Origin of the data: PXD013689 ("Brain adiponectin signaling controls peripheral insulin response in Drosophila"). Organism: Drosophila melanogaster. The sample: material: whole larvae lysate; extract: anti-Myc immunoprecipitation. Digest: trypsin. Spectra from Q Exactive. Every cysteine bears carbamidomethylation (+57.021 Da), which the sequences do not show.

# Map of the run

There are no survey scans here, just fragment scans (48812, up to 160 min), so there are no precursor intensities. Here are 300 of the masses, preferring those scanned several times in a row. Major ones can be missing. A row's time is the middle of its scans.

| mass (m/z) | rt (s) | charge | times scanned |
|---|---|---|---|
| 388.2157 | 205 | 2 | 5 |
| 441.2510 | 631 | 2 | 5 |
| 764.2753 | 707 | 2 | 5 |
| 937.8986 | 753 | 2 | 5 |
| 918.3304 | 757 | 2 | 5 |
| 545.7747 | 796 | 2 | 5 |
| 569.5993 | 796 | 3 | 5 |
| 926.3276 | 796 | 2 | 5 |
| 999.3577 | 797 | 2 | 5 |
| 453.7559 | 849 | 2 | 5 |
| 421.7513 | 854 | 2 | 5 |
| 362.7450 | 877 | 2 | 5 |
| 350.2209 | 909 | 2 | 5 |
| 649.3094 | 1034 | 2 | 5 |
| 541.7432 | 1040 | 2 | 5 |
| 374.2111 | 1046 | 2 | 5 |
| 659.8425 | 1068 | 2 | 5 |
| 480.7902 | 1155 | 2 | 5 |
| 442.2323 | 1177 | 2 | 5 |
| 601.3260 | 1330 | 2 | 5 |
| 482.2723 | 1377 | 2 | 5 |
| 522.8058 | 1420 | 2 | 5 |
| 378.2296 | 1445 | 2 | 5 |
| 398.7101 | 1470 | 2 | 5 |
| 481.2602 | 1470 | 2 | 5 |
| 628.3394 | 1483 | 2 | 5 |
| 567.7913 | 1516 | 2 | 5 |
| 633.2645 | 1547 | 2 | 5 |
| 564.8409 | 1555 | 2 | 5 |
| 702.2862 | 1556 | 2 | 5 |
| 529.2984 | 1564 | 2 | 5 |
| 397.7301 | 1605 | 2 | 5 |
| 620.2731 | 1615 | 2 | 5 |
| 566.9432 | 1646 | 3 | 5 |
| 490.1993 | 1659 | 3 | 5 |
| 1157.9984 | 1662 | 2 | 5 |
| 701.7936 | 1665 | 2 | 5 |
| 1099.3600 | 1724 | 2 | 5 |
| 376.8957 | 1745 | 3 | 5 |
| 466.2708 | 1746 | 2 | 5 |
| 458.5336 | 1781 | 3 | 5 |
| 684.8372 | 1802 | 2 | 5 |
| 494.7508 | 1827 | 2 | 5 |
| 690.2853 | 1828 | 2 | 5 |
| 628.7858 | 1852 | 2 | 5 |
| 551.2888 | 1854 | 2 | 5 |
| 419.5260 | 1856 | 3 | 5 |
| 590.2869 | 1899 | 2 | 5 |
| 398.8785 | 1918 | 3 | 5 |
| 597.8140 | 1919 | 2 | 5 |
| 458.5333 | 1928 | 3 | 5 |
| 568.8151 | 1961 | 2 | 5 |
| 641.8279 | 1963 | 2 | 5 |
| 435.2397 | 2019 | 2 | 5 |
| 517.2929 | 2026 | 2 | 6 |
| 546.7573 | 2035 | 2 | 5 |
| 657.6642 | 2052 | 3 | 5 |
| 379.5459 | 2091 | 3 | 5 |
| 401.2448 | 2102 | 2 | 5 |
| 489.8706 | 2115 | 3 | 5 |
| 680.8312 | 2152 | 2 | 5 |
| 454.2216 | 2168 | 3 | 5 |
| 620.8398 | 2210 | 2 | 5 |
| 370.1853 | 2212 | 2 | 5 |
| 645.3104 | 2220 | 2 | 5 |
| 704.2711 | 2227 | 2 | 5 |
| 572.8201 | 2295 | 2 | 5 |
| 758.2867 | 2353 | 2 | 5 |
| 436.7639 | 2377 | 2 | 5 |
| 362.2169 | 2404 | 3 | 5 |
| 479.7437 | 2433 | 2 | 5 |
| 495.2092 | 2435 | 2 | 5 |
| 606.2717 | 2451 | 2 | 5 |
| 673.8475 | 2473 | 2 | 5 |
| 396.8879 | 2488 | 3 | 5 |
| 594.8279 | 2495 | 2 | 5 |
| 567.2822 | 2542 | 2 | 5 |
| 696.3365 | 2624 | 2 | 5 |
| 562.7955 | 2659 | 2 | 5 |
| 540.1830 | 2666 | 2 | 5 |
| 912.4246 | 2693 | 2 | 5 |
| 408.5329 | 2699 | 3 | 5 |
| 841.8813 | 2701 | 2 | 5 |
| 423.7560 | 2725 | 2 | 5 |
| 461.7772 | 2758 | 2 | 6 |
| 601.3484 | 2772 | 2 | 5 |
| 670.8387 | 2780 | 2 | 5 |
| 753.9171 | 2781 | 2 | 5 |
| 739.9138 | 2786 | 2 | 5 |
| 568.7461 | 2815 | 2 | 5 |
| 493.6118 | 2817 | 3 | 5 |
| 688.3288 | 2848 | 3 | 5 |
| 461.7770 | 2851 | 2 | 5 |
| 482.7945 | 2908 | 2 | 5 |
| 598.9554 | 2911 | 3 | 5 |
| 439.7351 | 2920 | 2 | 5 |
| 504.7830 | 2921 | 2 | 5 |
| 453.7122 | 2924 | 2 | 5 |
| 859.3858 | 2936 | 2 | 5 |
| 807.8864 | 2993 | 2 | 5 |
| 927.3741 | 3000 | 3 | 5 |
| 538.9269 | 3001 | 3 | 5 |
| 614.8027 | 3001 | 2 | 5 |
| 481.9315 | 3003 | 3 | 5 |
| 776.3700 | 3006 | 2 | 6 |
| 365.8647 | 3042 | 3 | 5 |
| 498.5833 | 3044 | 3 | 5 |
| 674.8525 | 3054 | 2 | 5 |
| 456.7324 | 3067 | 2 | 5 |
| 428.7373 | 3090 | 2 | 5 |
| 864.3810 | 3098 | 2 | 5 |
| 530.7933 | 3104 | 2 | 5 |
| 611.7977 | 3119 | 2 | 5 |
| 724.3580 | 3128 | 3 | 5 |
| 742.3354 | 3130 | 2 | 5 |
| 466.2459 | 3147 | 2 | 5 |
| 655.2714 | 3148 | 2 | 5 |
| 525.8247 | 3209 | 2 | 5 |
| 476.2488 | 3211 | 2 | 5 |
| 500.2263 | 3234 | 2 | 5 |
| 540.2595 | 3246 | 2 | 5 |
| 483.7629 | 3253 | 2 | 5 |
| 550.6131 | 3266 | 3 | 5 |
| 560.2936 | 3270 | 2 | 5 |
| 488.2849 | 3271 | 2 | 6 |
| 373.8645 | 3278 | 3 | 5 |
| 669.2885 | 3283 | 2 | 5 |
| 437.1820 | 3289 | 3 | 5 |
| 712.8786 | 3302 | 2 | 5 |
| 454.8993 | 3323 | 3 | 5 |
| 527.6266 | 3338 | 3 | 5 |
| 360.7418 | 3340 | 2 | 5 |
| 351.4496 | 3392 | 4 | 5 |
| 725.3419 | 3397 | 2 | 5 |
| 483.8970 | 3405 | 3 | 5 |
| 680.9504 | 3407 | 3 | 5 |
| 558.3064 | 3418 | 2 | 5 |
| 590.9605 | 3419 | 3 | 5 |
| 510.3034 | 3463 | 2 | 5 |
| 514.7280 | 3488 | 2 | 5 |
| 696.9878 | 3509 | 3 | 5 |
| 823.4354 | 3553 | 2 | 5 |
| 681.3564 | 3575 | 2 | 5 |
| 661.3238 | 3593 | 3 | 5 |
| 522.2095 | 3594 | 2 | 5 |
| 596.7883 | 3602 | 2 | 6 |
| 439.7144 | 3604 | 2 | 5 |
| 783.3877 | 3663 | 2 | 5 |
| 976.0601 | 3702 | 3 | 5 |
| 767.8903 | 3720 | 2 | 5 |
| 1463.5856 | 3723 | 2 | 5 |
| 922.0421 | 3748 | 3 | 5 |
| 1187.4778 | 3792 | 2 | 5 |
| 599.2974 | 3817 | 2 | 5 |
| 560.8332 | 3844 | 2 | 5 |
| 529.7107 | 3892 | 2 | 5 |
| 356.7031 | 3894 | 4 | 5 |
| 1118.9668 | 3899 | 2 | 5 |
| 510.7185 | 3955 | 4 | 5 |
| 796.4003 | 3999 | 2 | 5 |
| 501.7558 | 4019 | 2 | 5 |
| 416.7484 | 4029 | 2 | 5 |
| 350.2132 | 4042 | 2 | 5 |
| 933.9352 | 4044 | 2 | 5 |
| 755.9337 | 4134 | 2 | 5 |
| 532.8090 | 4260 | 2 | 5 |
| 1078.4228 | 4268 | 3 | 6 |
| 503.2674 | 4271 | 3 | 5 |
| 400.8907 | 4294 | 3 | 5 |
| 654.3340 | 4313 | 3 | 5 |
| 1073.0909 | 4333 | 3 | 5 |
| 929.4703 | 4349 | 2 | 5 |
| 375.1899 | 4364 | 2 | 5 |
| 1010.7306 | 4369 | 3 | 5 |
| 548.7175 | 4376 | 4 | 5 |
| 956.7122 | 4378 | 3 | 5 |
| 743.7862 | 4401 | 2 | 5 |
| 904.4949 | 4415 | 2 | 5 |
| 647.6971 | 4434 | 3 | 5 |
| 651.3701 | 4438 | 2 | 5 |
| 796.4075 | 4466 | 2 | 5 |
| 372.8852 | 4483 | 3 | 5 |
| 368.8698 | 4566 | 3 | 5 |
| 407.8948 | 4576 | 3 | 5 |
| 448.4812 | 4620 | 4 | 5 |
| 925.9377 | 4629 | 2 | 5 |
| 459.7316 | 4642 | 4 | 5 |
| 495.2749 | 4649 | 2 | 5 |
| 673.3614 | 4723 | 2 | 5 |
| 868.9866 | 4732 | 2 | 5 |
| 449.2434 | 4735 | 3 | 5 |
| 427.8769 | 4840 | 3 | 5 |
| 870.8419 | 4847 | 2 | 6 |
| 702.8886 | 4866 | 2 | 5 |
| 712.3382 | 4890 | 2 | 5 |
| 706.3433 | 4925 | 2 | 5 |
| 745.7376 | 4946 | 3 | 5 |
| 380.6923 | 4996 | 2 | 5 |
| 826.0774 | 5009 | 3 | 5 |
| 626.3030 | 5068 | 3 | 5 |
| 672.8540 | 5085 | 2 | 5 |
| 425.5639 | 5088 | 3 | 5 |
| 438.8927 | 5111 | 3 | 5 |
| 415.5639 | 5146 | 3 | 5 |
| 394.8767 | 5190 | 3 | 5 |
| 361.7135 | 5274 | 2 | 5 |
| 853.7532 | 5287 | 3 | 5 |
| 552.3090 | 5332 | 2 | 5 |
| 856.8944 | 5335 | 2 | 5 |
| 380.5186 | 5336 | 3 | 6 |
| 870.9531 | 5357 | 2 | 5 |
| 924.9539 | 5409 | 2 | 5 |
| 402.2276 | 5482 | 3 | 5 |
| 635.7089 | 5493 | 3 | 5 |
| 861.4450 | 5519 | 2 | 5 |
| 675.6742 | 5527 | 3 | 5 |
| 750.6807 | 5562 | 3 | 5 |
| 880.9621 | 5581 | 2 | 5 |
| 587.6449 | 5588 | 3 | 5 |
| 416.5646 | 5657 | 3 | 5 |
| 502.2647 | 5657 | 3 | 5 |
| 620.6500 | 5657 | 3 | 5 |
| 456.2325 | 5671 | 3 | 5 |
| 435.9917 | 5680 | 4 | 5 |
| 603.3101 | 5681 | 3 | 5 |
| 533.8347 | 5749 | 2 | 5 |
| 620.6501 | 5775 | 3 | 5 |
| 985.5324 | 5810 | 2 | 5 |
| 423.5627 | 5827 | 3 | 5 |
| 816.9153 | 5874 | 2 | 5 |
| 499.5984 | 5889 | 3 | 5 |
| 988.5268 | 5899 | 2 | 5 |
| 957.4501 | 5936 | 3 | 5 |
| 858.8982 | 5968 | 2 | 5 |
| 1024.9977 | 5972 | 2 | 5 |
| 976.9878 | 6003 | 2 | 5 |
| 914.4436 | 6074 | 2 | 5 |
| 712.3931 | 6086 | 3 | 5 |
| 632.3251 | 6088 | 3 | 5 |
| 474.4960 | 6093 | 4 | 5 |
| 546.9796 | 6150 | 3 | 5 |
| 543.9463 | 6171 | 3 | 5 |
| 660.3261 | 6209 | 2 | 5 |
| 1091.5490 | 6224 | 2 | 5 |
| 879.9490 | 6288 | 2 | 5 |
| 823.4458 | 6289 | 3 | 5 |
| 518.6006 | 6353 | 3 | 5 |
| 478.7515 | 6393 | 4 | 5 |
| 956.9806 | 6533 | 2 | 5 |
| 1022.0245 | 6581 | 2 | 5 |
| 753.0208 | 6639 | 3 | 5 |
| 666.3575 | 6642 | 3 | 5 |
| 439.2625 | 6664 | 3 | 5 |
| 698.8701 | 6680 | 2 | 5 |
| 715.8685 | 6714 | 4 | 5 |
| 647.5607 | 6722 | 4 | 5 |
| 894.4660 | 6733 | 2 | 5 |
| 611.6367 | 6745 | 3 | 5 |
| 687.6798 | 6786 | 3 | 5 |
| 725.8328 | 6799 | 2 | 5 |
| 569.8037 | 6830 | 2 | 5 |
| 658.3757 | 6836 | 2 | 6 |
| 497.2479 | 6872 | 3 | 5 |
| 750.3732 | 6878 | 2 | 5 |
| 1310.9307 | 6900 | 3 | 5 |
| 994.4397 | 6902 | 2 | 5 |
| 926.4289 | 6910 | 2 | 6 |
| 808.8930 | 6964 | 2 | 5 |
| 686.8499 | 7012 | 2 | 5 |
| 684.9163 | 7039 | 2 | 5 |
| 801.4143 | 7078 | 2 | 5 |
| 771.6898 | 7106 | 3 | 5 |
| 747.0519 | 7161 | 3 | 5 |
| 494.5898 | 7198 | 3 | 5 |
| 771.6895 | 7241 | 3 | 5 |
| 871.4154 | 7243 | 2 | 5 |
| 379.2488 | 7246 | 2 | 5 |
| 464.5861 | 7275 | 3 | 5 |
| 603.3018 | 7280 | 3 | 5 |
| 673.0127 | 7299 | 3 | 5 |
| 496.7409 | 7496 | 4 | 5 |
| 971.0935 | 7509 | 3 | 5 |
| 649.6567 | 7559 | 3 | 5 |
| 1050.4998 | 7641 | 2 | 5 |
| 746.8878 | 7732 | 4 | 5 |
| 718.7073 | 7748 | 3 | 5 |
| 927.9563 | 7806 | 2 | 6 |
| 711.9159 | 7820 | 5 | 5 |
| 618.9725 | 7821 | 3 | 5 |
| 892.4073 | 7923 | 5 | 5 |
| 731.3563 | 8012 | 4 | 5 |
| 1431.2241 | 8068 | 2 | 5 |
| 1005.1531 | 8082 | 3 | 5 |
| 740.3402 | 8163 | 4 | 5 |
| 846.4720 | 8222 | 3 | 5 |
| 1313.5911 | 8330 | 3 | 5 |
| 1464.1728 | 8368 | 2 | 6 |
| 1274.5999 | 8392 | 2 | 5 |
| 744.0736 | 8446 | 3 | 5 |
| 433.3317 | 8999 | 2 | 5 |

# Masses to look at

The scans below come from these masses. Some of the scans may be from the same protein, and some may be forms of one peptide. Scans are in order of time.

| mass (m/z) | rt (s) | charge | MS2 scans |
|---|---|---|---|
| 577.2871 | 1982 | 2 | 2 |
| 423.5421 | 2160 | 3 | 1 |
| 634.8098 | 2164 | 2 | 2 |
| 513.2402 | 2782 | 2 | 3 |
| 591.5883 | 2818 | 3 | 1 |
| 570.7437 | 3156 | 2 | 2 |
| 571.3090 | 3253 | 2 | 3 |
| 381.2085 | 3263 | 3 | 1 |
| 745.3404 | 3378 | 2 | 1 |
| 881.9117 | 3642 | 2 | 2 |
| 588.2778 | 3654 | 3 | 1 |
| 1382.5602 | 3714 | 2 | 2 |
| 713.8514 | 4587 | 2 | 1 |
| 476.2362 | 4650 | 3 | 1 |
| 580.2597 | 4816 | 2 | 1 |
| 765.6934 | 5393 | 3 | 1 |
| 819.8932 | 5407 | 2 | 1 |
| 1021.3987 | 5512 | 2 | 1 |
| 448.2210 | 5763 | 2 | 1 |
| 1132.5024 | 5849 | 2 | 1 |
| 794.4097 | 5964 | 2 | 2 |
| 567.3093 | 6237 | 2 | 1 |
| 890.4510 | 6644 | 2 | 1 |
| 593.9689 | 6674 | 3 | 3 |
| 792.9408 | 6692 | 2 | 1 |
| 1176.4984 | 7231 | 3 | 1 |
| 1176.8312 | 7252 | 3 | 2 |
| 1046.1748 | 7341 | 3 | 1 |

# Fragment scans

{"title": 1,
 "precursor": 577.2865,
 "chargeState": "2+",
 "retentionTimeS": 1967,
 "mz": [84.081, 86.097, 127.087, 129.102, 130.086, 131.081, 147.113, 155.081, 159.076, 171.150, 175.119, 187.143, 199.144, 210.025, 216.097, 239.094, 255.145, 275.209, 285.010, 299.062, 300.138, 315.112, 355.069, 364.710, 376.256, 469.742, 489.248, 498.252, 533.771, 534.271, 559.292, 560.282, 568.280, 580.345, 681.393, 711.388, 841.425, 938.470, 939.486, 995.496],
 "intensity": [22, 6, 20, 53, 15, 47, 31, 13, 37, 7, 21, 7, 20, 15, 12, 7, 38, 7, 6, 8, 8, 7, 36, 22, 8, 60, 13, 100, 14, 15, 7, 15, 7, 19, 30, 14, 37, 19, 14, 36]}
Peaks accounted for: y1 (147.113), y2 (275.209), y3 (376.256), y5 (580.345), y6 (681.393), y7 (841.425), y8 (938.470), y8^2 (469.742), y9 (995.496), y9^2 (498.252), y10^2 (533.771), b2 (159.076), b3 (216.097), y1-18 (129.102), y1-17 (130.086), y9-18^2 (489.248), a2 (131.081), parent-18^2 (568.280), int GP-28 (127.087), int GP (155.081), int GPC (315.112), imm(K-17) (84.081), y10^2 isotope (534.271)
Ranked matches: {"SAGPCTGFTKK": "confident"}

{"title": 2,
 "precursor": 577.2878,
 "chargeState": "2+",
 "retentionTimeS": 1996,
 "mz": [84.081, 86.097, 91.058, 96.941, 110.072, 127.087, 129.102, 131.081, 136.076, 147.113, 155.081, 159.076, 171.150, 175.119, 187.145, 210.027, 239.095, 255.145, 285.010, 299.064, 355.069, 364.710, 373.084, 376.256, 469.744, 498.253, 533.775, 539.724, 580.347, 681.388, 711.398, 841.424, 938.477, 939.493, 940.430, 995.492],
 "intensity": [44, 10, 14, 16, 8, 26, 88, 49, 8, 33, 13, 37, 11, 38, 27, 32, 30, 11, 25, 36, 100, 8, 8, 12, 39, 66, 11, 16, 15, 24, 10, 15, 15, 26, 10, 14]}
The same precursor as scan 1 and at about the same time. Shared peaks include scan 1's y5, y6, y7, y8, y8^2, y9, y9^2 and y10^2.
Peaks accounted for: y1 (147.113), y3 (376.256), y5 (580.347), y6 (681.388), y7 (841.424), y8 (938.477), y8^2 (469.744), y9 (995.492), y9^2 (498.253), y10^2 (533.775), b2 (159.076), y1-18 (129.102), a2 (131.081), imm(K-17) (84.081)
Ranked matches: {"SAGPCTGFTKK": "confident"}

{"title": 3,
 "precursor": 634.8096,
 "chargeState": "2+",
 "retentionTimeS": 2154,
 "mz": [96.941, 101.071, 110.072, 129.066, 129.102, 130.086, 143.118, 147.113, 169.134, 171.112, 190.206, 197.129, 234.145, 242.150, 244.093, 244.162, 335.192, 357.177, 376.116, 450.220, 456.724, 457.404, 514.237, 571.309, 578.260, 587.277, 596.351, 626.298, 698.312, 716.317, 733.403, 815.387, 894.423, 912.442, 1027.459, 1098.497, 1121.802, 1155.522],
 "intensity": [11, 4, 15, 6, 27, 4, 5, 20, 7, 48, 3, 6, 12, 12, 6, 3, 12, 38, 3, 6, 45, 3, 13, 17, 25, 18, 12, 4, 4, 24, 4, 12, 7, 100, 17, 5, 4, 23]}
Peaks accounted for: y1 (147.113), y2 (234.145), y3 (335.192), y4 (450.220), y5 (587.277), y6 (716.317), y7 (815.387), y8 (912.442), y8^2 (456.724), y9 (1027.459), y9^2 (514.237), y10 (1098.497), y11 (1155.522), y11^2 (578.260), b2 (171.112), b3 (242.150), b4 (357.177), y1-18 (129.102), y1-17 (130.086), y6-18 (698.312), y8-18 (894.423), a2 (143.118), parent-17^2 (626.298), int GA-28 (101.071), int GA (129.066), int PV-28 (169.134), int PV (197.129), int GAD (244.093), imm(H) (110.072)
Ranked matches: {"IGADPVEHDTSK": "confident"}

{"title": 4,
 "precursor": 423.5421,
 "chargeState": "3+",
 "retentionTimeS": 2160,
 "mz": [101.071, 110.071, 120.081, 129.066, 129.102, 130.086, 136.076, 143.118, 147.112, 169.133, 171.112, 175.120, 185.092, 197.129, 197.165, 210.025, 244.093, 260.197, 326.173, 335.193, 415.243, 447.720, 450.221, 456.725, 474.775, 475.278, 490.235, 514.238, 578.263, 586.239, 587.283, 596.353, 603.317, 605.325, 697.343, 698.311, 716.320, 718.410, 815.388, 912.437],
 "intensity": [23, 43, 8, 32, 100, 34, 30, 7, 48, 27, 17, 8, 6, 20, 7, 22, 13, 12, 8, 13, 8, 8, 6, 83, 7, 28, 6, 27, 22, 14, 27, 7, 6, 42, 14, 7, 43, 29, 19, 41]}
Same neutral mass as scan 3, in a different charge state and at about the same time. The peaks in common include that scan's y4, y5, y6, y7, y8, y8^2, y9^2 and y11^2.
Peaks accounted for: y1 (147.112), y3 (335.193), y4 (450.221), y5 (587.283), y6 (716.320), y7 (815.388), y8 (912.437), y8^2 (456.725), y9^2 (514.238), y11^2 (578.263), b2 (171.112), y1-18 (129.102), y1-17 (130.086), y6-18 (698.311), y8-18^2 (447.720), a2 (143.118), int GA-28 (101.071), int GA (129.066), int PV-28 (169.133), int PV (197.129), int GAD (244.093), int PVE (326.173), imm(H) (110.071)
Ranked matches: {"IGADPVEHDTSK": "confident"}

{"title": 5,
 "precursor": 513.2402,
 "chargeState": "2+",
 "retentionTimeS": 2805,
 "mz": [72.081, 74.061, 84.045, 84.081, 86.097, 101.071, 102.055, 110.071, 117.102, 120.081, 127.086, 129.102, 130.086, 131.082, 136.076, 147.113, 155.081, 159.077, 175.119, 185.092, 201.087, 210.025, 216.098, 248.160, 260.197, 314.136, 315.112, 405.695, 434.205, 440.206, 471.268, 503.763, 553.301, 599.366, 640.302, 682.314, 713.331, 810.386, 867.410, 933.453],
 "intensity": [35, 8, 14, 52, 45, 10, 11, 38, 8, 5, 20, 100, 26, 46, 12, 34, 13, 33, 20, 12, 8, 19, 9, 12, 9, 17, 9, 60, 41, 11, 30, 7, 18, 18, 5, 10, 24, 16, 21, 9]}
Against scan 1, the neutral mass is about 128.09 Da lighter. Recurring here: that scan's b2, b3 and y1. Moved by the same mass, divided by the ion's charge: that scan's y3 to 248.160 (y2 here), y6 to 553.301 (y5 here), y7 to 713.331 (y6 here), y8 to 810.386 (y7 here), y8^2 to 405.695 (y7^2 here).
Peaks accounted for: y1 (147.113), y2 (248.160), y5 (553.301), y6 (713.331), y7 (810.386), y7^2 (405.695), y8 (867.410), y8^2 (434.205), b2 (159.077), b3 (216.098), y1-18 (129.102), y1-17 (130.086), a2 (131.082), int GPC (315.112), imm(T) (74.061), imm(K-17) (84.081), imm(F) (120.081)
Ranked matches: {"SAGPCTGFTK": "confident"}

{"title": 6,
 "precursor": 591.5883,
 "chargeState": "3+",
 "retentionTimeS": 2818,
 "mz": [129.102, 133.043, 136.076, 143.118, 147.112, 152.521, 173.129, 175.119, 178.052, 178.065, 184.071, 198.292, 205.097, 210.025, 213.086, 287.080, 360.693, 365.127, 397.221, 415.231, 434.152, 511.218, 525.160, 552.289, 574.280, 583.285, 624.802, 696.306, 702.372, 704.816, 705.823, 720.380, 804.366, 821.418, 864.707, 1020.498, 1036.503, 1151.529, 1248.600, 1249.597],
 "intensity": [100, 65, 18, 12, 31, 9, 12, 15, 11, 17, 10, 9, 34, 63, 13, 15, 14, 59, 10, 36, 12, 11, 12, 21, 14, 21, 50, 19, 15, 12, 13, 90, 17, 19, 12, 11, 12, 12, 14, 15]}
Peaks accounted for: y1 (147.112), y4 (415.231), y5 (552.289), y7 (720.380), y7^2 (360.693), y8 (821.418), y10 (1036.503), y11 (1151.529), y12 (1248.600), y12^2 (624.802), y13^2 (704.816), b2 (205.097), b3 (365.127), b4 (525.160), y1-18 (129.102), y4-18 (397.221), y13-17^2 (696.306), int PD (213.086), imm(C(cam)) (133.043), y12 isotope (1249.597)
Ranked matches: {"FGCCPDSQTPAHGPNK": "confident"}

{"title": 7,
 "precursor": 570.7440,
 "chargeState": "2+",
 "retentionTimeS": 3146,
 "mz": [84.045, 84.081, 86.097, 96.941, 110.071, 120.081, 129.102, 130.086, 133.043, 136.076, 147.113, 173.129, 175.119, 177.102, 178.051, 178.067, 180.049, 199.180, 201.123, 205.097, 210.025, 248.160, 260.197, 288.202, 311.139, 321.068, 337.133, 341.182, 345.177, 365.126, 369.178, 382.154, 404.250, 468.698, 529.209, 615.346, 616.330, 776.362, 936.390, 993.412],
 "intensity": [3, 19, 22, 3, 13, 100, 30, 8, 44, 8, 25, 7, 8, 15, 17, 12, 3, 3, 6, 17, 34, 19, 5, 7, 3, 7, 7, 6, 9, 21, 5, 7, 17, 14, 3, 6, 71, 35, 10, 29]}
Peaks accounted for: y1 (147.113), y2 (248.160), y4 (404.250), y6 (616.330), y7 (776.362), y8 (936.390), y8^2 (468.698), y9 (993.412), b2 (205.097), b3 (365.126), y1-18 (129.102), y1-17 (130.086), a2 (177.102), a3 (337.133), int VT-28 (173.129), int VT (201.123), int CC (321.068), int PDGV (369.178), imm(K-17) (84.081), imm(F) (120.081), imm(C(cam)) (133.043)
Ranked matches: {"FGCCPDGVTK": "confident"}

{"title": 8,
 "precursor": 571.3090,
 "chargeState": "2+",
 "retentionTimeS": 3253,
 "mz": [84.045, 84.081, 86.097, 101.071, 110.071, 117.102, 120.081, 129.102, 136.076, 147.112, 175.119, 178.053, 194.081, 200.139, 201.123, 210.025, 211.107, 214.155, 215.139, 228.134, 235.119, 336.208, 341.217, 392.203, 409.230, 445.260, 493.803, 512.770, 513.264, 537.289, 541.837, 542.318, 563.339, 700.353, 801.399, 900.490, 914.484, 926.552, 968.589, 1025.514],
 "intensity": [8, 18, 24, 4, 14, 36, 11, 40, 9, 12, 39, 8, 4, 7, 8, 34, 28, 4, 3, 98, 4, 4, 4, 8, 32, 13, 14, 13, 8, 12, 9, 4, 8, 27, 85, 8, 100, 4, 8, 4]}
Peaks accounted for: y1 (175.119), y3 (409.230), y4 (537.289), y5 (700.353), y6 (801.399), y7 (914.484), b2 (228.134), b3 (341.217), y3-17 (392.203), y8-17 (1025.514), y8-18^2 (512.770), y8-17^2 (513.264), b2-17 (211.107), a2 (200.139), int IT (215.139), int PH (235.119), imm(Q-17) (84.045), imm(L/I) (86.097), imm(Q) (101.071), imm(H) (110.071), imm(Y) (136.076)
Ranked matches: {"VQITYQPHR": "confident"}

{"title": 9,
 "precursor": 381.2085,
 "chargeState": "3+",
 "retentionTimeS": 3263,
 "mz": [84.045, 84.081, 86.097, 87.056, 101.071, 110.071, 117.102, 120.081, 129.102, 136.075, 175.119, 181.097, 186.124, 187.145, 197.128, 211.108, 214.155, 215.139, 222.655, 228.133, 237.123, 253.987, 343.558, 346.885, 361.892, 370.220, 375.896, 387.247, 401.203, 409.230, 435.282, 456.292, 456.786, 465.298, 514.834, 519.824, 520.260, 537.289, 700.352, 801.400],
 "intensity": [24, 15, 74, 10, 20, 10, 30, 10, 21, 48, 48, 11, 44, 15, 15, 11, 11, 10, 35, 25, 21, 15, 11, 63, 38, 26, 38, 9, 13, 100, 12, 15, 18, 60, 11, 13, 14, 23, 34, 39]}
The same neutral mass as scan 8, in a different charge state and at about the same time. Shared peaks include scan 8's b2, y1, y3, y4, y5 and y6.
Peaks accounted for: y1 (175.119), y3 (409.230), y4 (537.289), y5 (700.352), y6 (801.400), y6^2 (401.203), b2 (228.133), y4-17 (520.260), b2-17 (211.108), int IT-28 (187.145), int IT-18 (197.128), int IT (215.139), imm(Q-17) (84.045), imm(L/I) (86.097), imm(Q) (101.071), imm(H) (110.071), imm(Y) (136.075)
Ranked matches: {"VQITYQPHR": "confident"}

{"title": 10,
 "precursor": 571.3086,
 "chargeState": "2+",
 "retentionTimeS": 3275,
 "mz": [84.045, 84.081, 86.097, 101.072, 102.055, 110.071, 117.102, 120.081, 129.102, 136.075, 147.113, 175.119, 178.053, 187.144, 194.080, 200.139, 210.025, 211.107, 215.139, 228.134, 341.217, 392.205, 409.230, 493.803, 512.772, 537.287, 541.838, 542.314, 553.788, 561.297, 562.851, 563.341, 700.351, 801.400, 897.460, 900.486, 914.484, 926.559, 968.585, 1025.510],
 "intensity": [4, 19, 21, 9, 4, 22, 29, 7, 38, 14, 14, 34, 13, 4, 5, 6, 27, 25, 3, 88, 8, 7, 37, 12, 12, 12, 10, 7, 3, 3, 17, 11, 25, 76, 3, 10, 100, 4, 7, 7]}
Same precursor as scan 8 and at about the same time. Shared peaks include that scan's b2, b3, y1, y3, y4, y5, y6 and y7.
Peaks accounted for: y1 (175.119), y3 (409.230), y4 (537.287), y5 (700.351), y6 (801.400), y7 (914.484), b2 (228.134), b3 (341.217), y3-17 (392.205), y7-17 (897.460), y8-17 (1025.510), y8-18^2 (512.772), b2-17 (211.107), a2 (200.139), int IT-28 (187.144), int IT (215.139), imm(Q-17) (84.045), imm(L/I) (86.097), imm(Q) (101.072), imm(H) (110.071), imm(Y) (136.075)
Ranked matches: {"VQITYQPHR": "confident"}

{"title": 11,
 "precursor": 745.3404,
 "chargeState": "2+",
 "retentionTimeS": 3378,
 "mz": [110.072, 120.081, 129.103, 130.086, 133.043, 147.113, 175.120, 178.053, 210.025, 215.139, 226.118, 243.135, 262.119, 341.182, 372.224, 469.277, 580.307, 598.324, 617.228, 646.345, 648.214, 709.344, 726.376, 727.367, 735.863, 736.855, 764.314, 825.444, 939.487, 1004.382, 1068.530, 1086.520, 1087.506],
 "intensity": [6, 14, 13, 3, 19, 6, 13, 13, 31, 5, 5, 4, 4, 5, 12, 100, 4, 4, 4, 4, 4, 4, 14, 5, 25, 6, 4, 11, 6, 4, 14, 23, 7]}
Peaks accounted for: y1 (147.113), y3 (372.224), y4 (469.277), y5 (598.324), y6 (726.376), y7 (825.444), y8 (939.487), y9 (1068.530), b3 (262.119), b7 (764.314), y1-18 (129.103), y1-17 (130.086), y5-18 (580.307), y6-17 (709.344), b6-17 (648.214), b9-17 (1004.382), int PQ (226.118), imm(F) (120.081), imm(C(cam)) (133.043)
Ranked matches: {"FGGCENVQEPPQK": "confident"}

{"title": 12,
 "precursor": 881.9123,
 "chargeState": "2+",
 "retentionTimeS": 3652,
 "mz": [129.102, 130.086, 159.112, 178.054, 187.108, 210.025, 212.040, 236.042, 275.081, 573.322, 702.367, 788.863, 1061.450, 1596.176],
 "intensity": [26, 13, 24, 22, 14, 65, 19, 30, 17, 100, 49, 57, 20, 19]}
Peaks accounted for: y5 (573.322), y6 (702.367), y13^2 (788.863), b2 (187.108), b9 (1061.450), y1-18 (129.102), y1-17 (130.086), a2 (159.112), int NC (275.081)
Ranked matches: {"SVNCDEEKVEPLSEK": "tentative"}

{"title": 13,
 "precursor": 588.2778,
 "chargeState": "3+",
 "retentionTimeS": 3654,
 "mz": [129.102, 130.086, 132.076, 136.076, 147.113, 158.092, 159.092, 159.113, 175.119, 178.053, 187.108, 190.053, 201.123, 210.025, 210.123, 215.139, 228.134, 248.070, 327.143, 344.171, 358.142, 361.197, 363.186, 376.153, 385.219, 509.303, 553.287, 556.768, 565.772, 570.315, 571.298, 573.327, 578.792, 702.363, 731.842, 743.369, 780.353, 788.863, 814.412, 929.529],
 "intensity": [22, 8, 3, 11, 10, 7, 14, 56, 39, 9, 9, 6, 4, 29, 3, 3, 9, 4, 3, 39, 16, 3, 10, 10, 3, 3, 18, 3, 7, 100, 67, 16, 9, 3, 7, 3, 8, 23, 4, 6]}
Peaks accounted for: y1 (147.113), y3 (363.186), y5 (573.327), y6 (702.363), y8 (929.529), y12^2 (731.842), y13^2 (788.863), b2 (187.108), y1-18 (129.102), y1-17 (130.086), y13-17^2 (780.353), a2 (159.113)
Ranked matches: {"SVNCDEEKVEPLSEK": "confident"}

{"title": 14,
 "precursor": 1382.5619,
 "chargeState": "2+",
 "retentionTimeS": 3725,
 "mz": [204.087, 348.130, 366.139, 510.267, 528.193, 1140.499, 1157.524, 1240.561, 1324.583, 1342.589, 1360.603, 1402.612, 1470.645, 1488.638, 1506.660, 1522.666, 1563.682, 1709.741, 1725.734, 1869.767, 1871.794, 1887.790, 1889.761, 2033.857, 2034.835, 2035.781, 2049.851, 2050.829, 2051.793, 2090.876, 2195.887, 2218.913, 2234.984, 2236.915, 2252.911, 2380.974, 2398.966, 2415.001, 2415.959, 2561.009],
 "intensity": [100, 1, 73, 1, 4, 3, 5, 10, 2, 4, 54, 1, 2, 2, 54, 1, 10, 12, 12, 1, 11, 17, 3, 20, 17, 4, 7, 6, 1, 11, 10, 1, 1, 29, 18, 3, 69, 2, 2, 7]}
Peaks accounted for: -
Ranked matches: unknown

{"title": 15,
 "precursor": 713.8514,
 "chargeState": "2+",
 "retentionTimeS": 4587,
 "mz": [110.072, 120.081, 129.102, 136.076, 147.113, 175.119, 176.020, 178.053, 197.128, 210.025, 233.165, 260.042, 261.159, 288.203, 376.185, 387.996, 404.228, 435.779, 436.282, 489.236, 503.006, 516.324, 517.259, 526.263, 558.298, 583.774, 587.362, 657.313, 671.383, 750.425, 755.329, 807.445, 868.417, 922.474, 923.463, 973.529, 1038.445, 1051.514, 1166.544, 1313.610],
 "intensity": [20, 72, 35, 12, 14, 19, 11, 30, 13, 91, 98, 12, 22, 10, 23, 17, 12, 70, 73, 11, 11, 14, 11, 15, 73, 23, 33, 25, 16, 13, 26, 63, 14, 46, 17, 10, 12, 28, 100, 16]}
Peaks accounted for: y1 (147.113), y4 (516.324), y5 (587.362), y6 (750.425), y7 (807.445), y7^2 (404.228), y8 (922.474), y9 (1051.514), y9^2 (526.263), y10 (1166.544), y10^2 (583.774), y11 (1313.610), y11^2 (657.313), b2 (261.159), b3 (376.185), y1-18 (129.102), y9-18^2 (517.259), a2 (233.165), imm(F) (120.081), imm(Y) (136.076)
Ranked matches: {"LFDEDGYANVRK": "confident"}

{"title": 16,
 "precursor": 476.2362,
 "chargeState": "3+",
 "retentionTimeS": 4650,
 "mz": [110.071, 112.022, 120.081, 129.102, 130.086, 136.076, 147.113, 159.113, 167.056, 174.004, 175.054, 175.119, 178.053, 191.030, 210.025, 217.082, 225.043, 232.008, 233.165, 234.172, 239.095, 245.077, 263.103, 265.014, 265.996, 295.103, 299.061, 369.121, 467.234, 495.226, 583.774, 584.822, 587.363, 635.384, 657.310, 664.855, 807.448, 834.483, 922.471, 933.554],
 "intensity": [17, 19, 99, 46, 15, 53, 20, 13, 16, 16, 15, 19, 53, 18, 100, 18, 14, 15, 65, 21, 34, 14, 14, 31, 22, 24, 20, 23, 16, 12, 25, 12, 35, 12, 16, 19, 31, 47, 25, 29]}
Same neutral mass as scan 15, at another charge. Shared peaks include scan 15's y1, y5, y7, y8, y10^2 and y11^2.
Peaks accounted for: y1 (147.113), y5 (587.363), y7 (807.448), y8 (922.471), y10^2 (583.774), y11^2 (657.310), y1-18 (129.102), y1-17 (130.086), a2 (233.165), imm(F) (120.081), imm(Y) (136.076)
Ranked matches: {"LFDEDGYANVRK": "confident"}

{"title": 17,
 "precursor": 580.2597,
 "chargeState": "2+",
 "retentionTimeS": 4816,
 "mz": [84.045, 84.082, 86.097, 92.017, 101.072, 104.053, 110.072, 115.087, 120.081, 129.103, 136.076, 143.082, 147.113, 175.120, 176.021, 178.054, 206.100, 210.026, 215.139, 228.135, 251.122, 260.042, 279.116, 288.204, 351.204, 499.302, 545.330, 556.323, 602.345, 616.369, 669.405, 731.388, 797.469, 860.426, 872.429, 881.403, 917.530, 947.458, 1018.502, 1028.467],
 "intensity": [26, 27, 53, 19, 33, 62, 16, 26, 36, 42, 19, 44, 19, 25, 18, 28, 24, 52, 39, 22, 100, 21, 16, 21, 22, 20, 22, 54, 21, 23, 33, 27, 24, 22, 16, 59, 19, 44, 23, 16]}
Peaks accounted for: y1 (147.113), y3 (351.204), y8 (881.403), y9 (1028.467), b2 (279.116), y1-18 (129.103), a2 (251.122), imm(E-18) (84.045), imm(K-17) (84.082), imm(Q) (101.072), imm(M) (104.053), imm(F) (120.081)
Ranked matches: {"MFSDQAEFGK": "fairly confident"}
Probable co-eluting peptide: AAASEELQWR, 2+, precursor 580.79. Ions: b2 (143.082), y1 (175.120), y4 (602.345), y5 (731.388), y6 (860.426), y7 (947.458), y8 (1018.502)

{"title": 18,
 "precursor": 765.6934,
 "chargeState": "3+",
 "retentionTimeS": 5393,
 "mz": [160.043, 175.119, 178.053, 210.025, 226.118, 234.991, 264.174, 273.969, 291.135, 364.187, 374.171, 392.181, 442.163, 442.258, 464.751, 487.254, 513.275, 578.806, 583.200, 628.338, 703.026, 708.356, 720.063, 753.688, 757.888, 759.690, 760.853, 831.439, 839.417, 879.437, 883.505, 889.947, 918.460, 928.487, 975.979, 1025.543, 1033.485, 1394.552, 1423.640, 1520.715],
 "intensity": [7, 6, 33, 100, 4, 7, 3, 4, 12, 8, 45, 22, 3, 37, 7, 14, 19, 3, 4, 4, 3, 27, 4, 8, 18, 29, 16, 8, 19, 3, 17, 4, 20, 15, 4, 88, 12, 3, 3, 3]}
Peaks accounted for: y1 (175.119), y4^2 (264.174), y8 (883.505), y8^2 (442.258), y11^2 (578.806), y12^2 (628.338), y13^2 (708.356), y14^2 (757.888), y15^2 (839.417), y16^2 (889.947), y17^2 (918.460), y18^2 (975.979), y19^2 (1033.485), b4-18 (442.163), b13-18 (1394.552), parent-18^3 (759.690), int TYV (364.187)
Ranked matches: {"QTDDGTYVCVASN(deam)GLGEPVRR": "confident"}

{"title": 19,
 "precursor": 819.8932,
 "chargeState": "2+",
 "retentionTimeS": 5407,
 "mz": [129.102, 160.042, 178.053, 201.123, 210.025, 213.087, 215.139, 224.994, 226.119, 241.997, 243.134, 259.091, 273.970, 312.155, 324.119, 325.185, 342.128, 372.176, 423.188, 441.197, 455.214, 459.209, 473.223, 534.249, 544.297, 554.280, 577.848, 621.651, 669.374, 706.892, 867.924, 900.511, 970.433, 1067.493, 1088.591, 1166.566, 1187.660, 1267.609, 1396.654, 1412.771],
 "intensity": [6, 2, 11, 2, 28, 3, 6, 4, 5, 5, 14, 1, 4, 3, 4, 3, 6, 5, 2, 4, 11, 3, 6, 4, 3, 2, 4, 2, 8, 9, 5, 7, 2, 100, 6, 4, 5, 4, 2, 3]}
Peaks accounted for: y8 (970.433), y9 (1067.493), y9^2 (534.249), y10 (1166.566), y11 (1267.609), y12 (1396.654), b2 (243.134), b3 (372.176), b4 (473.223), b4-18 (455.214), b5-18 (554.280), a2 (215.139), int TV (201.123), int EE (259.091), int EETV (459.209)
Ranked matches: {"IEETVPSSNYLACR": "fairly confident"}

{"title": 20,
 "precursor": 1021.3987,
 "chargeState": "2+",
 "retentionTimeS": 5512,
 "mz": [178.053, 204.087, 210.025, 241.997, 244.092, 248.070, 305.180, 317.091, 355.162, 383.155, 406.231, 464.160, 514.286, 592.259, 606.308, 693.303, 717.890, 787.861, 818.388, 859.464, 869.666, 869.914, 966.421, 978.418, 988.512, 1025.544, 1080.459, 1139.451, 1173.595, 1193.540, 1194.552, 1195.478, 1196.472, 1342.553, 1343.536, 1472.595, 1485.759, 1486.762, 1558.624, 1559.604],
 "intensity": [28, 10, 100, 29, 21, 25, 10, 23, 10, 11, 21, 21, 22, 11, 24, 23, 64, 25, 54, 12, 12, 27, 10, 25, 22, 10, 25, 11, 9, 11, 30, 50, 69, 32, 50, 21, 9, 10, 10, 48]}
Peaks accounted for: y3 (305.180), y4 (406.231), y6 (606.308), y8 (818.388), y9 (978.418), y11 (1195.478), y12 (1342.553), y14 (1558.624), b2 (248.070), b3-18 (317.091), b4-18 (464.160), y11 isotope (1196.472)
Ranked matches: {"SCSFSEFGCCPDAETSAK via the M+2 peak": "confident"}

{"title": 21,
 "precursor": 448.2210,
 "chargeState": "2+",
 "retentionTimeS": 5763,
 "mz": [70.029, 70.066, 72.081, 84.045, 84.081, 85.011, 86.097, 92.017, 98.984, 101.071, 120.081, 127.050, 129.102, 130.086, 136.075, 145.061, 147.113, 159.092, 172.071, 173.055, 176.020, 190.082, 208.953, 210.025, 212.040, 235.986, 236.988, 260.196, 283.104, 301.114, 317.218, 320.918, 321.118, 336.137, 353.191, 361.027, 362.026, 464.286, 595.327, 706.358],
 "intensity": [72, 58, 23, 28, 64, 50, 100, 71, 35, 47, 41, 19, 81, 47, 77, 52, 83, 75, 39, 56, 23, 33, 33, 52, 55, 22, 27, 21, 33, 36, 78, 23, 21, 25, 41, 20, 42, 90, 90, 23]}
Peaks accounted for: y1 (147.113), y2 (260.196), y3 (317.218), y4 (464.286), y5 (595.327), b2 (173.055), b3 (301.114), y1-18 (129.102), y1-17 (130.086), y6-17 (706.358), b3-18 (283.104), a2 (145.061), int MFG (336.137), imm(Q-17) (84.045), imm(K-17) (84.081), imm(L/I) (86.097), imm(Q) (101.071), imm(F) (120.081)
Ranked matches: {"N(deam)GQMFGLK": "confident"}

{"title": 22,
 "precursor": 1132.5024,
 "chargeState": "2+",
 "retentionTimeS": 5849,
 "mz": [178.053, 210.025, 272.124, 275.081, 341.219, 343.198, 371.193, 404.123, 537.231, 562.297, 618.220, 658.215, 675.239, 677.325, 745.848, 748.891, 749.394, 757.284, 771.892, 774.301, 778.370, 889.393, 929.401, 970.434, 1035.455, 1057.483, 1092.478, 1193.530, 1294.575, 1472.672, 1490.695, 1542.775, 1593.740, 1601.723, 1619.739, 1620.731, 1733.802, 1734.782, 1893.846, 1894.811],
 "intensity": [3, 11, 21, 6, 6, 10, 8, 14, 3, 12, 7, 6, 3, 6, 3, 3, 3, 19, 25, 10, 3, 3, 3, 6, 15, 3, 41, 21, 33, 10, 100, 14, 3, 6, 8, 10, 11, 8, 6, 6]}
Peaks accounted for: y4 (562.297), y5 (677.325), y6 (778.370), y8 (1035.455), y9 (1092.478), y10 (1193.530), y11 (1294.575), y13 (1490.695), y13^2 (745.848), y14 (1619.739), y15 (1733.802), b3 (272.124), b4 (371.193), b7 (774.301), b9 (970.434), y13-18 (1472.672), y14-18 (1601.723), b7-17 (757.284), a4 (343.198), int CN (275.081), int CNE (404.123), y14 isotope (1620.731)
Ranked matches: {"GVDVCNEPVTTGPCTDWQTK": "confident"}

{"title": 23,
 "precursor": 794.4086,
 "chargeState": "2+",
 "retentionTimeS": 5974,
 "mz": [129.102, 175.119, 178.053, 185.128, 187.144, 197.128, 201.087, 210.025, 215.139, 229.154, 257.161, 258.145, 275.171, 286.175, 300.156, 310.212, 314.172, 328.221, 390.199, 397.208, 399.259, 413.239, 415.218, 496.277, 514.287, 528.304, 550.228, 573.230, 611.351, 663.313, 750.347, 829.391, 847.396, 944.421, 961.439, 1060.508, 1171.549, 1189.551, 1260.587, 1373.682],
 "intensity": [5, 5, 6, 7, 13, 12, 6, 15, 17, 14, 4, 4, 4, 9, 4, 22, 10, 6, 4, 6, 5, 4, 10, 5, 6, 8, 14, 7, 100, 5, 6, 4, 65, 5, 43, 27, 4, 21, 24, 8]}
Peaks accounted for: y2 (275.171), y3 (390.199), y4 (550.228), y5 (663.313), y6 (750.347), y7 (847.396), y8 (961.439), y9 (1060.508), y10 (1189.551), y11 (1260.587), y12 (1373.682), b2 (215.139), b3 (328.221), b4 (399.259), b5 (528.304), y1-18 (129.102), y2-18 (257.161), y2-17 (258.145), y7-18 (829.391), y8-17 (944.421), y10-18 (1171.549), b2-18 (197.128), b3-18 (310.212), a2 (187.144), int LA (185.128), int AE (201.087), int TLA (286.175), int AEV (300.156), int LAE (314.172), int LAEV (413.239), int TLAE (415.218), int PSLCD (573.230)
Ranked matches: {"ITLAEVNPSLCDQK": "confident"}

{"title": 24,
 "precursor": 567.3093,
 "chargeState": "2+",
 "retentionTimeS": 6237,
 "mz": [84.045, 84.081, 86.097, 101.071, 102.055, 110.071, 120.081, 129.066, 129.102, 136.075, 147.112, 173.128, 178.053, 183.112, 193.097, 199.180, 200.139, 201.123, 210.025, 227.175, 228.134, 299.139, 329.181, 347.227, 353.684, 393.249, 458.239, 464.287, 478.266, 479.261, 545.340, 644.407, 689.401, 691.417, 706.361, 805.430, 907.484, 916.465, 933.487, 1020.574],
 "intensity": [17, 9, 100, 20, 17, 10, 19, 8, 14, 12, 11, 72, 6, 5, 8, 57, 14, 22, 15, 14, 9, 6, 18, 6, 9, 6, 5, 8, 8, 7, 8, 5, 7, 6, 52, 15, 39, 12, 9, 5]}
Peaks accounted for: y1 (147.112), y3 (347.227), y4 (478.266), y6 (706.361), y6^2 (353.684), y7 (805.430), y8 (933.487), b2 (201.123), b3 (329.181), y1-18 (129.102), y8-17 (916.465), y8-18^2 (458.239), b2-18 (183.112), a2 (173.128), int VQ-28 (200.139), int VQ (228.134), imm(Q-17) (84.045), imm(K-17) (84.081), imm(L/I) (86.097), imm(Q) (101.071)
Ranked matches: {"TVQVPMMSLK": "confident"}
Probable co-eluting peptide: IITDNIAFVK, 2+, precursor 567.33. Ions: b2 (227.175), y3 (393.249), y4 (464.287), y8 (907.484), y9 (1020.574)

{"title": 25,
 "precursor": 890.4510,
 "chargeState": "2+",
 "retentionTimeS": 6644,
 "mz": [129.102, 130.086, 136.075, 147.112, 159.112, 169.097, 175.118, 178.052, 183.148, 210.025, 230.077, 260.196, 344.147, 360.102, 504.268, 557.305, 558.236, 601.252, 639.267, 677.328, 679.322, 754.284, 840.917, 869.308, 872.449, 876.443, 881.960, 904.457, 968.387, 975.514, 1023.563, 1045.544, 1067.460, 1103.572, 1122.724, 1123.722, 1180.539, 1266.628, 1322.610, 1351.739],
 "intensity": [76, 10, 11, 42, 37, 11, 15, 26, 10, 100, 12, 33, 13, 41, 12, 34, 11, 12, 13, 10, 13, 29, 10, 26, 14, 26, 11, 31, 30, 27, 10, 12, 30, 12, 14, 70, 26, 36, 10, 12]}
Peaks accounted for: y1 (147.112), y2 (260.196), y4 (504.268), y7 (876.443), y8 (975.514), y9 (1103.572), y10 (1266.628), y14^2 (840.917), b6 (677.328), b8 (904.457), y1-17 (130.086), a2 (129.102), int VED (344.147), imm(Y) (136.075)
Ranked matches: {"VGDNKYQVSWVEDIK": "confident"}

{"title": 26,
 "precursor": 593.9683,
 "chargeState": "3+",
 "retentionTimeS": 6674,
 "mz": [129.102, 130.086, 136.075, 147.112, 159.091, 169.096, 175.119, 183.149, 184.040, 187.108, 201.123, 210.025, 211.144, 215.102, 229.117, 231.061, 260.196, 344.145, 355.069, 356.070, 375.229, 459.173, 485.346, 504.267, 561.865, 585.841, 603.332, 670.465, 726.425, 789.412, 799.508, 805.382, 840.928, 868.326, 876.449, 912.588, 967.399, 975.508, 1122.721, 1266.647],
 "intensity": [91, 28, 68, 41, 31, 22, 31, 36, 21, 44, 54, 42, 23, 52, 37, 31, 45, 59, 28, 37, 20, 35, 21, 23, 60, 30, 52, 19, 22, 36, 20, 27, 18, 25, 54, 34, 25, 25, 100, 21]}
The same neutral mass as scan 25, in a different charge state. The peaks in common include that scan's y1, y2, y4, y7, y8, y10 and y14^2.
Peaks accounted for: y1 (147.112), y2 (260.196), y3 (375.229), y4 (504.267), y5 (603.332), y6 (789.412), y7 (876.449), y8 (975.508), y10 (1266.647), y14^2 (840.928), b7 (805.382), y1-17 (130.086), a2 (129.102), int VED (344.145), imm(Y) (136.075), imm(W) (159.091)
Ranked matches: {"VGDNKYQVSWVEDIK": "confident"}
Probable co-eluting peptide: VDIDDVPILEGKPIKK, 3+, precursor 593.68. Ions: b2 (215.102), y4 (485.346), y6 (670.465), y7 (799.508), y8 (912.588), y10 (1122.721)

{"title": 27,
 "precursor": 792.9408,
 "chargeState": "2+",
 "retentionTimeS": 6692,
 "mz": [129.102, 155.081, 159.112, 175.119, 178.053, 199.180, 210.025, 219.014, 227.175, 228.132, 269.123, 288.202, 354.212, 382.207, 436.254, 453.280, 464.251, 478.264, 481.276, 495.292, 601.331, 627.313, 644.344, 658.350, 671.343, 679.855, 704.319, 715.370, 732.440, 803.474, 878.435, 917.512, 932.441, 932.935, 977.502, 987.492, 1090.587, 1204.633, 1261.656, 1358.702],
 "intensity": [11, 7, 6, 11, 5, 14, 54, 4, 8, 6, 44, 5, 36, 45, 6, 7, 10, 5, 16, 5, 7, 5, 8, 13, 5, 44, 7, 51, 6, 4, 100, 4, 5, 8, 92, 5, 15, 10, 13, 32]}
Peaks accounted for: y1 (175.119), y5 (601.331), y6 (658.350), y7 (715.370), y8 (878.435), y9 (977.502), y10 (1090.587), y11 (1204.633), y12 (1261.656), y13 (1358.702), y13^2 (679.855), b2 (227.175), b5 (495.292), y13-17^2 (671.343), b5-17 (478.264), a2 (199.180), int PG (155.081), int NI (228.132), int PGN (269.123), int LPGN (382.207), int PGNIV (481.276)
Ranked matches: {"LLPGNIVYGGPVTER": "confident"}

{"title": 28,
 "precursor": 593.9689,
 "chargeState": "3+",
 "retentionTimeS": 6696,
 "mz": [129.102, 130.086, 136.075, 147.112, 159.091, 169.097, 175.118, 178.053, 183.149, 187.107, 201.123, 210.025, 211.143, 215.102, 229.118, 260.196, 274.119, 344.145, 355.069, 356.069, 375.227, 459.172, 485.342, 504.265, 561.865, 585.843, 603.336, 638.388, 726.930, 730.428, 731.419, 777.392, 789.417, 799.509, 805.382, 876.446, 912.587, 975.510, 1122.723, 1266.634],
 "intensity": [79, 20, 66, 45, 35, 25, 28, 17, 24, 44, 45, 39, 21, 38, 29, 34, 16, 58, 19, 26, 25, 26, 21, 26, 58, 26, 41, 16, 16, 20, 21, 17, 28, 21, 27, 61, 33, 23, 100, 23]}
The same precursor as scan 26 and at about the same time. Recurring here: that scan's y2, y3, y4, y5, y6, y7, y8 and y10.
Peaks accounted for: y1 (147.112), y2 (260.196), y3 (375.227), y4 (504.265), y5 (603.336), y6 (789.417), y7 (876.446), y8 (975.510), y10 (1266.634), b7 (805.382), y1-17 (130.086), a2 (129.102), a7 (777.392), int VED (344.145), imm(Y) (136.075), imm(W) (159.091)
Ranked matches: {"VGDNKYQVSWVEDIK": "confident"}

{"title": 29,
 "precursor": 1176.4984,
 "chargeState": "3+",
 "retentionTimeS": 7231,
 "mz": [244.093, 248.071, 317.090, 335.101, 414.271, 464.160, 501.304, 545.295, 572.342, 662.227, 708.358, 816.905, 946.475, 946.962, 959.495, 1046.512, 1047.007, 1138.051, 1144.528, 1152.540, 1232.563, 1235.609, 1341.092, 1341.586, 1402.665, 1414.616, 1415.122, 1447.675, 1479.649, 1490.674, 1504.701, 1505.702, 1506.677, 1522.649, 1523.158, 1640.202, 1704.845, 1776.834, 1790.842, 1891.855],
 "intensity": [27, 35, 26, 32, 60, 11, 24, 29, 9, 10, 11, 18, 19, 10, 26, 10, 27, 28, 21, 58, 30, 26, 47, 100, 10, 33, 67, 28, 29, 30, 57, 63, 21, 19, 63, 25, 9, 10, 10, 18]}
Peaks accounted for: y4 (414.271), y5 (501.304), y6 (572.342), y10 (959.495), y12 (1235.609), y14 (1447.675), y15 (1504.701), y16^2 (816.905), y18 (1790.842), y19^2 (946.475), y21^2 (1046.512), y23^2 (1152.540), y24^2 (1232.563), y26^2 (1341.092), y27^2 (1414.616), y29^2 (1522.649), b2 (248.071), b3 (335.101), b3-18 (317.090), b4-18 (464.160), y21^2 isotope (1047.007), y26^2 isotope (1341.586), y27^2 isotope (1415.122), y15 isotope (1505.702), y29^2 isotope (1523.158)
Ranked matches: {"SCSFSEFGCCPDAETSAKGPDFEGCGLASPVAK via the M+2 peak": "confident"}

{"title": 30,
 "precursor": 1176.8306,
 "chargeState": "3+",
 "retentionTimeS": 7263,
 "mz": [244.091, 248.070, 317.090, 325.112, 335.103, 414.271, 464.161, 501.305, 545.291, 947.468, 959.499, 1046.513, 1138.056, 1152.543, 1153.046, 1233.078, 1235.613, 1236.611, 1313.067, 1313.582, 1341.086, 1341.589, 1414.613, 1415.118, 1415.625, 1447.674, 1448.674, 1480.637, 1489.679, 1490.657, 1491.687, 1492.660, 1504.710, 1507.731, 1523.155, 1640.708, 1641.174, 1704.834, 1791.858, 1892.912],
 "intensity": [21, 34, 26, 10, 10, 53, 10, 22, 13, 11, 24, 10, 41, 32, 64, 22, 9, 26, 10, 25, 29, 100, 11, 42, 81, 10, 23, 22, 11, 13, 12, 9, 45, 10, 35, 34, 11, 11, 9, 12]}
Peaks accounted for: y4 (414.271), y5 (501.305), y10 (959.499), y12 (1235.613), y15 (1504.710), y21^2 (1046.513), y23^2 (1152.543), y26^2 (1341.086), y27^2 (1414.613), b2 (248.070), b3 (335.103), b3-18 (317.090), b4-18 (464.161), y23^2 isotope (1153.046), y12 isotope (1236.611), y26^2 isotope (1341.589), y27^2 isotope (1415.118), y27^2 2nd isotope (1415.625)
Ranked matches: {"SCSFSEFGCCPDAETSAKGPDFEGCGLASPVAK via the M+3 peak": "fairly confident"}

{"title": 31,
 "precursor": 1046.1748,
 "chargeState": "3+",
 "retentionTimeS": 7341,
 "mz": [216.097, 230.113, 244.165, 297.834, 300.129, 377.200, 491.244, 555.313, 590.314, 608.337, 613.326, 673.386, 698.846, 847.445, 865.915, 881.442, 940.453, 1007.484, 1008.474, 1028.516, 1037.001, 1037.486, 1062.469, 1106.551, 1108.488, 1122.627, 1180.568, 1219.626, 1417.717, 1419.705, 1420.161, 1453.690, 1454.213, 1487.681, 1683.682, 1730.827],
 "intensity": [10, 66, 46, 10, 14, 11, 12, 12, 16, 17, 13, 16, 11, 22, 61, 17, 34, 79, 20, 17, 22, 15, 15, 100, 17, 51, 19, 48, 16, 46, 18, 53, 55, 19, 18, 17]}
Peaks accounted for: y2 (244.165), y7 (673.386), y9 (847.445), y10 (1007.484), y11 (1106.551), y12 (1219.626), y23^2 (1180.568), y28^2 (1454.213), b2 (230.113)
Ranked matches: {"TQPDFTSPAAN(deam)KDEDVSLIVCSSGTTGLPK": "tentative", "TQPDFTSPAANKDEDVSLIVCSSGTTGLPK via the M+1 peak": "doubtful"}
A deamidated peptide is hard to tell from a heavier isotope of the unmodified one.

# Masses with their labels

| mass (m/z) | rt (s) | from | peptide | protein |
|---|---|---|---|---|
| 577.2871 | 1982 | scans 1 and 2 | SAGPCTGFTKK | Ppn |
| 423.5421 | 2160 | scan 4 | IGADPVEHDTSK | Ppn |
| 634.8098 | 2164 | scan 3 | IGADPVEHDTSK | Ppn |
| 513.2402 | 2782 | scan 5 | SAGPCTGFTK | Ppn |
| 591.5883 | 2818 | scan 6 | FGCCPDSQTPAHGPNK | Ppn |
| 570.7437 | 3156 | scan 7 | FGCCPDGVTK | Ppn |
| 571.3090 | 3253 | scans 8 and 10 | VQITYQPHR | Ppn |
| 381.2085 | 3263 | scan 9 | VQITYQPHR | Ppn |
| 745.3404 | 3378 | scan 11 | FGGCENVQEPPQK | Ppn |
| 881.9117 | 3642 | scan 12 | SVNCDEEKVEPLSEK (uncertain) | Ppn, if the peptide is right |
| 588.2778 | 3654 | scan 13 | SVNCDEEKVEPLSEK | Ppn |
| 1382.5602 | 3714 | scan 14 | unlabelled | - |
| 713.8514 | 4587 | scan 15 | LFDEDGYANVRK | Tapdelta |
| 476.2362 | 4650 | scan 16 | LFDEDGYANVRK | Tapdelta |
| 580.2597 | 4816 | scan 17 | MFSDQAEFGK | Spn42Da |
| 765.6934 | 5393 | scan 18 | QTDDGTYVCVASN(deam)GLGEPVRR | Ppn |
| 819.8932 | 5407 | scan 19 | IEETVPSSNYLACR | Ppn |
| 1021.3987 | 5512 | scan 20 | SCSFSEFGCCPDAETSAK via the M+2 peak | Ppn |
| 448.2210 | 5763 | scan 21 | N(deam)GQMFGLK | Ppn |
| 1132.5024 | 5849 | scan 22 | GVDVCNEPVTTGPCTDWQTK | Ppn |
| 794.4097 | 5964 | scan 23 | ITLAEVNPSLCDQK | Ppn |
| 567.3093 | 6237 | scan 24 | TVQVPMMSLK | Spn42Da |
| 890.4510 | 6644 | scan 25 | VGDNKYQVSWVEDIK | Tapdelta |
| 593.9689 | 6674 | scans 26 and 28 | VGDNKYQVSWVEDIK | Tapdelta |
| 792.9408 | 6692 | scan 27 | LLPGNIVYGGPVTER | Luciferin 4-monooxygenase (Q9VCC6) |
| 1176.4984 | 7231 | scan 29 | SCSFSEFGCCPDAETSAKGPDFEGCGLASPVAK via the M+2 peak | Ppn |
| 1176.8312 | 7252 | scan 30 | SCSFSEFGCCPDAETSAKGPDFEGCGLASPVAK via the M+3 peak | Ppn |
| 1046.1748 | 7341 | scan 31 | TQPDFTSPAAN(deam)KDEDVSLIVCSSGTTGLPK (uncertain) | Luciferin 4-monooxygenase (Q9VCC6) |

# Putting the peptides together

- Scans 1, 2, 3, 4, 5, 6, 7, 8, 9, 10, 11, 13, 18, 19, 20, 21, 22, 23, 29 and 30: 15 peptides of Papilin (Ppn, Q868Z9). These scans cover residues 244-257, 369-382, 673-687, 1369-1401, 1434-1449, 1583-1592, 1598-1610, 1676-1686, 2059-2070, 2249-2268, 2584-2604, 2655-2662 and 2800-2808 of its 2898 residues. Scan 12 may belong here too.
- Scans 15, 16, 25, 26 and 28: 2 peptides of Translocon-associated protein subunit delta (Tapdelta, Q7KLX3). These scans cover residues 74-88 and 99-110 of its 166 residues.
- Scans 17 and 24: 2 peptides of Serpin 4 (Spn42Da, Q7K8Y5). These scans cover residues 227-236 and 325-334 of its 424 residues.
- Scans 27 and 31: 2 peptides of Luciferin 4-monooxygenase (Dmel\CG6178, Q9VCC6). These scans cover residues 5-19 and 178-207 of its 544 residues.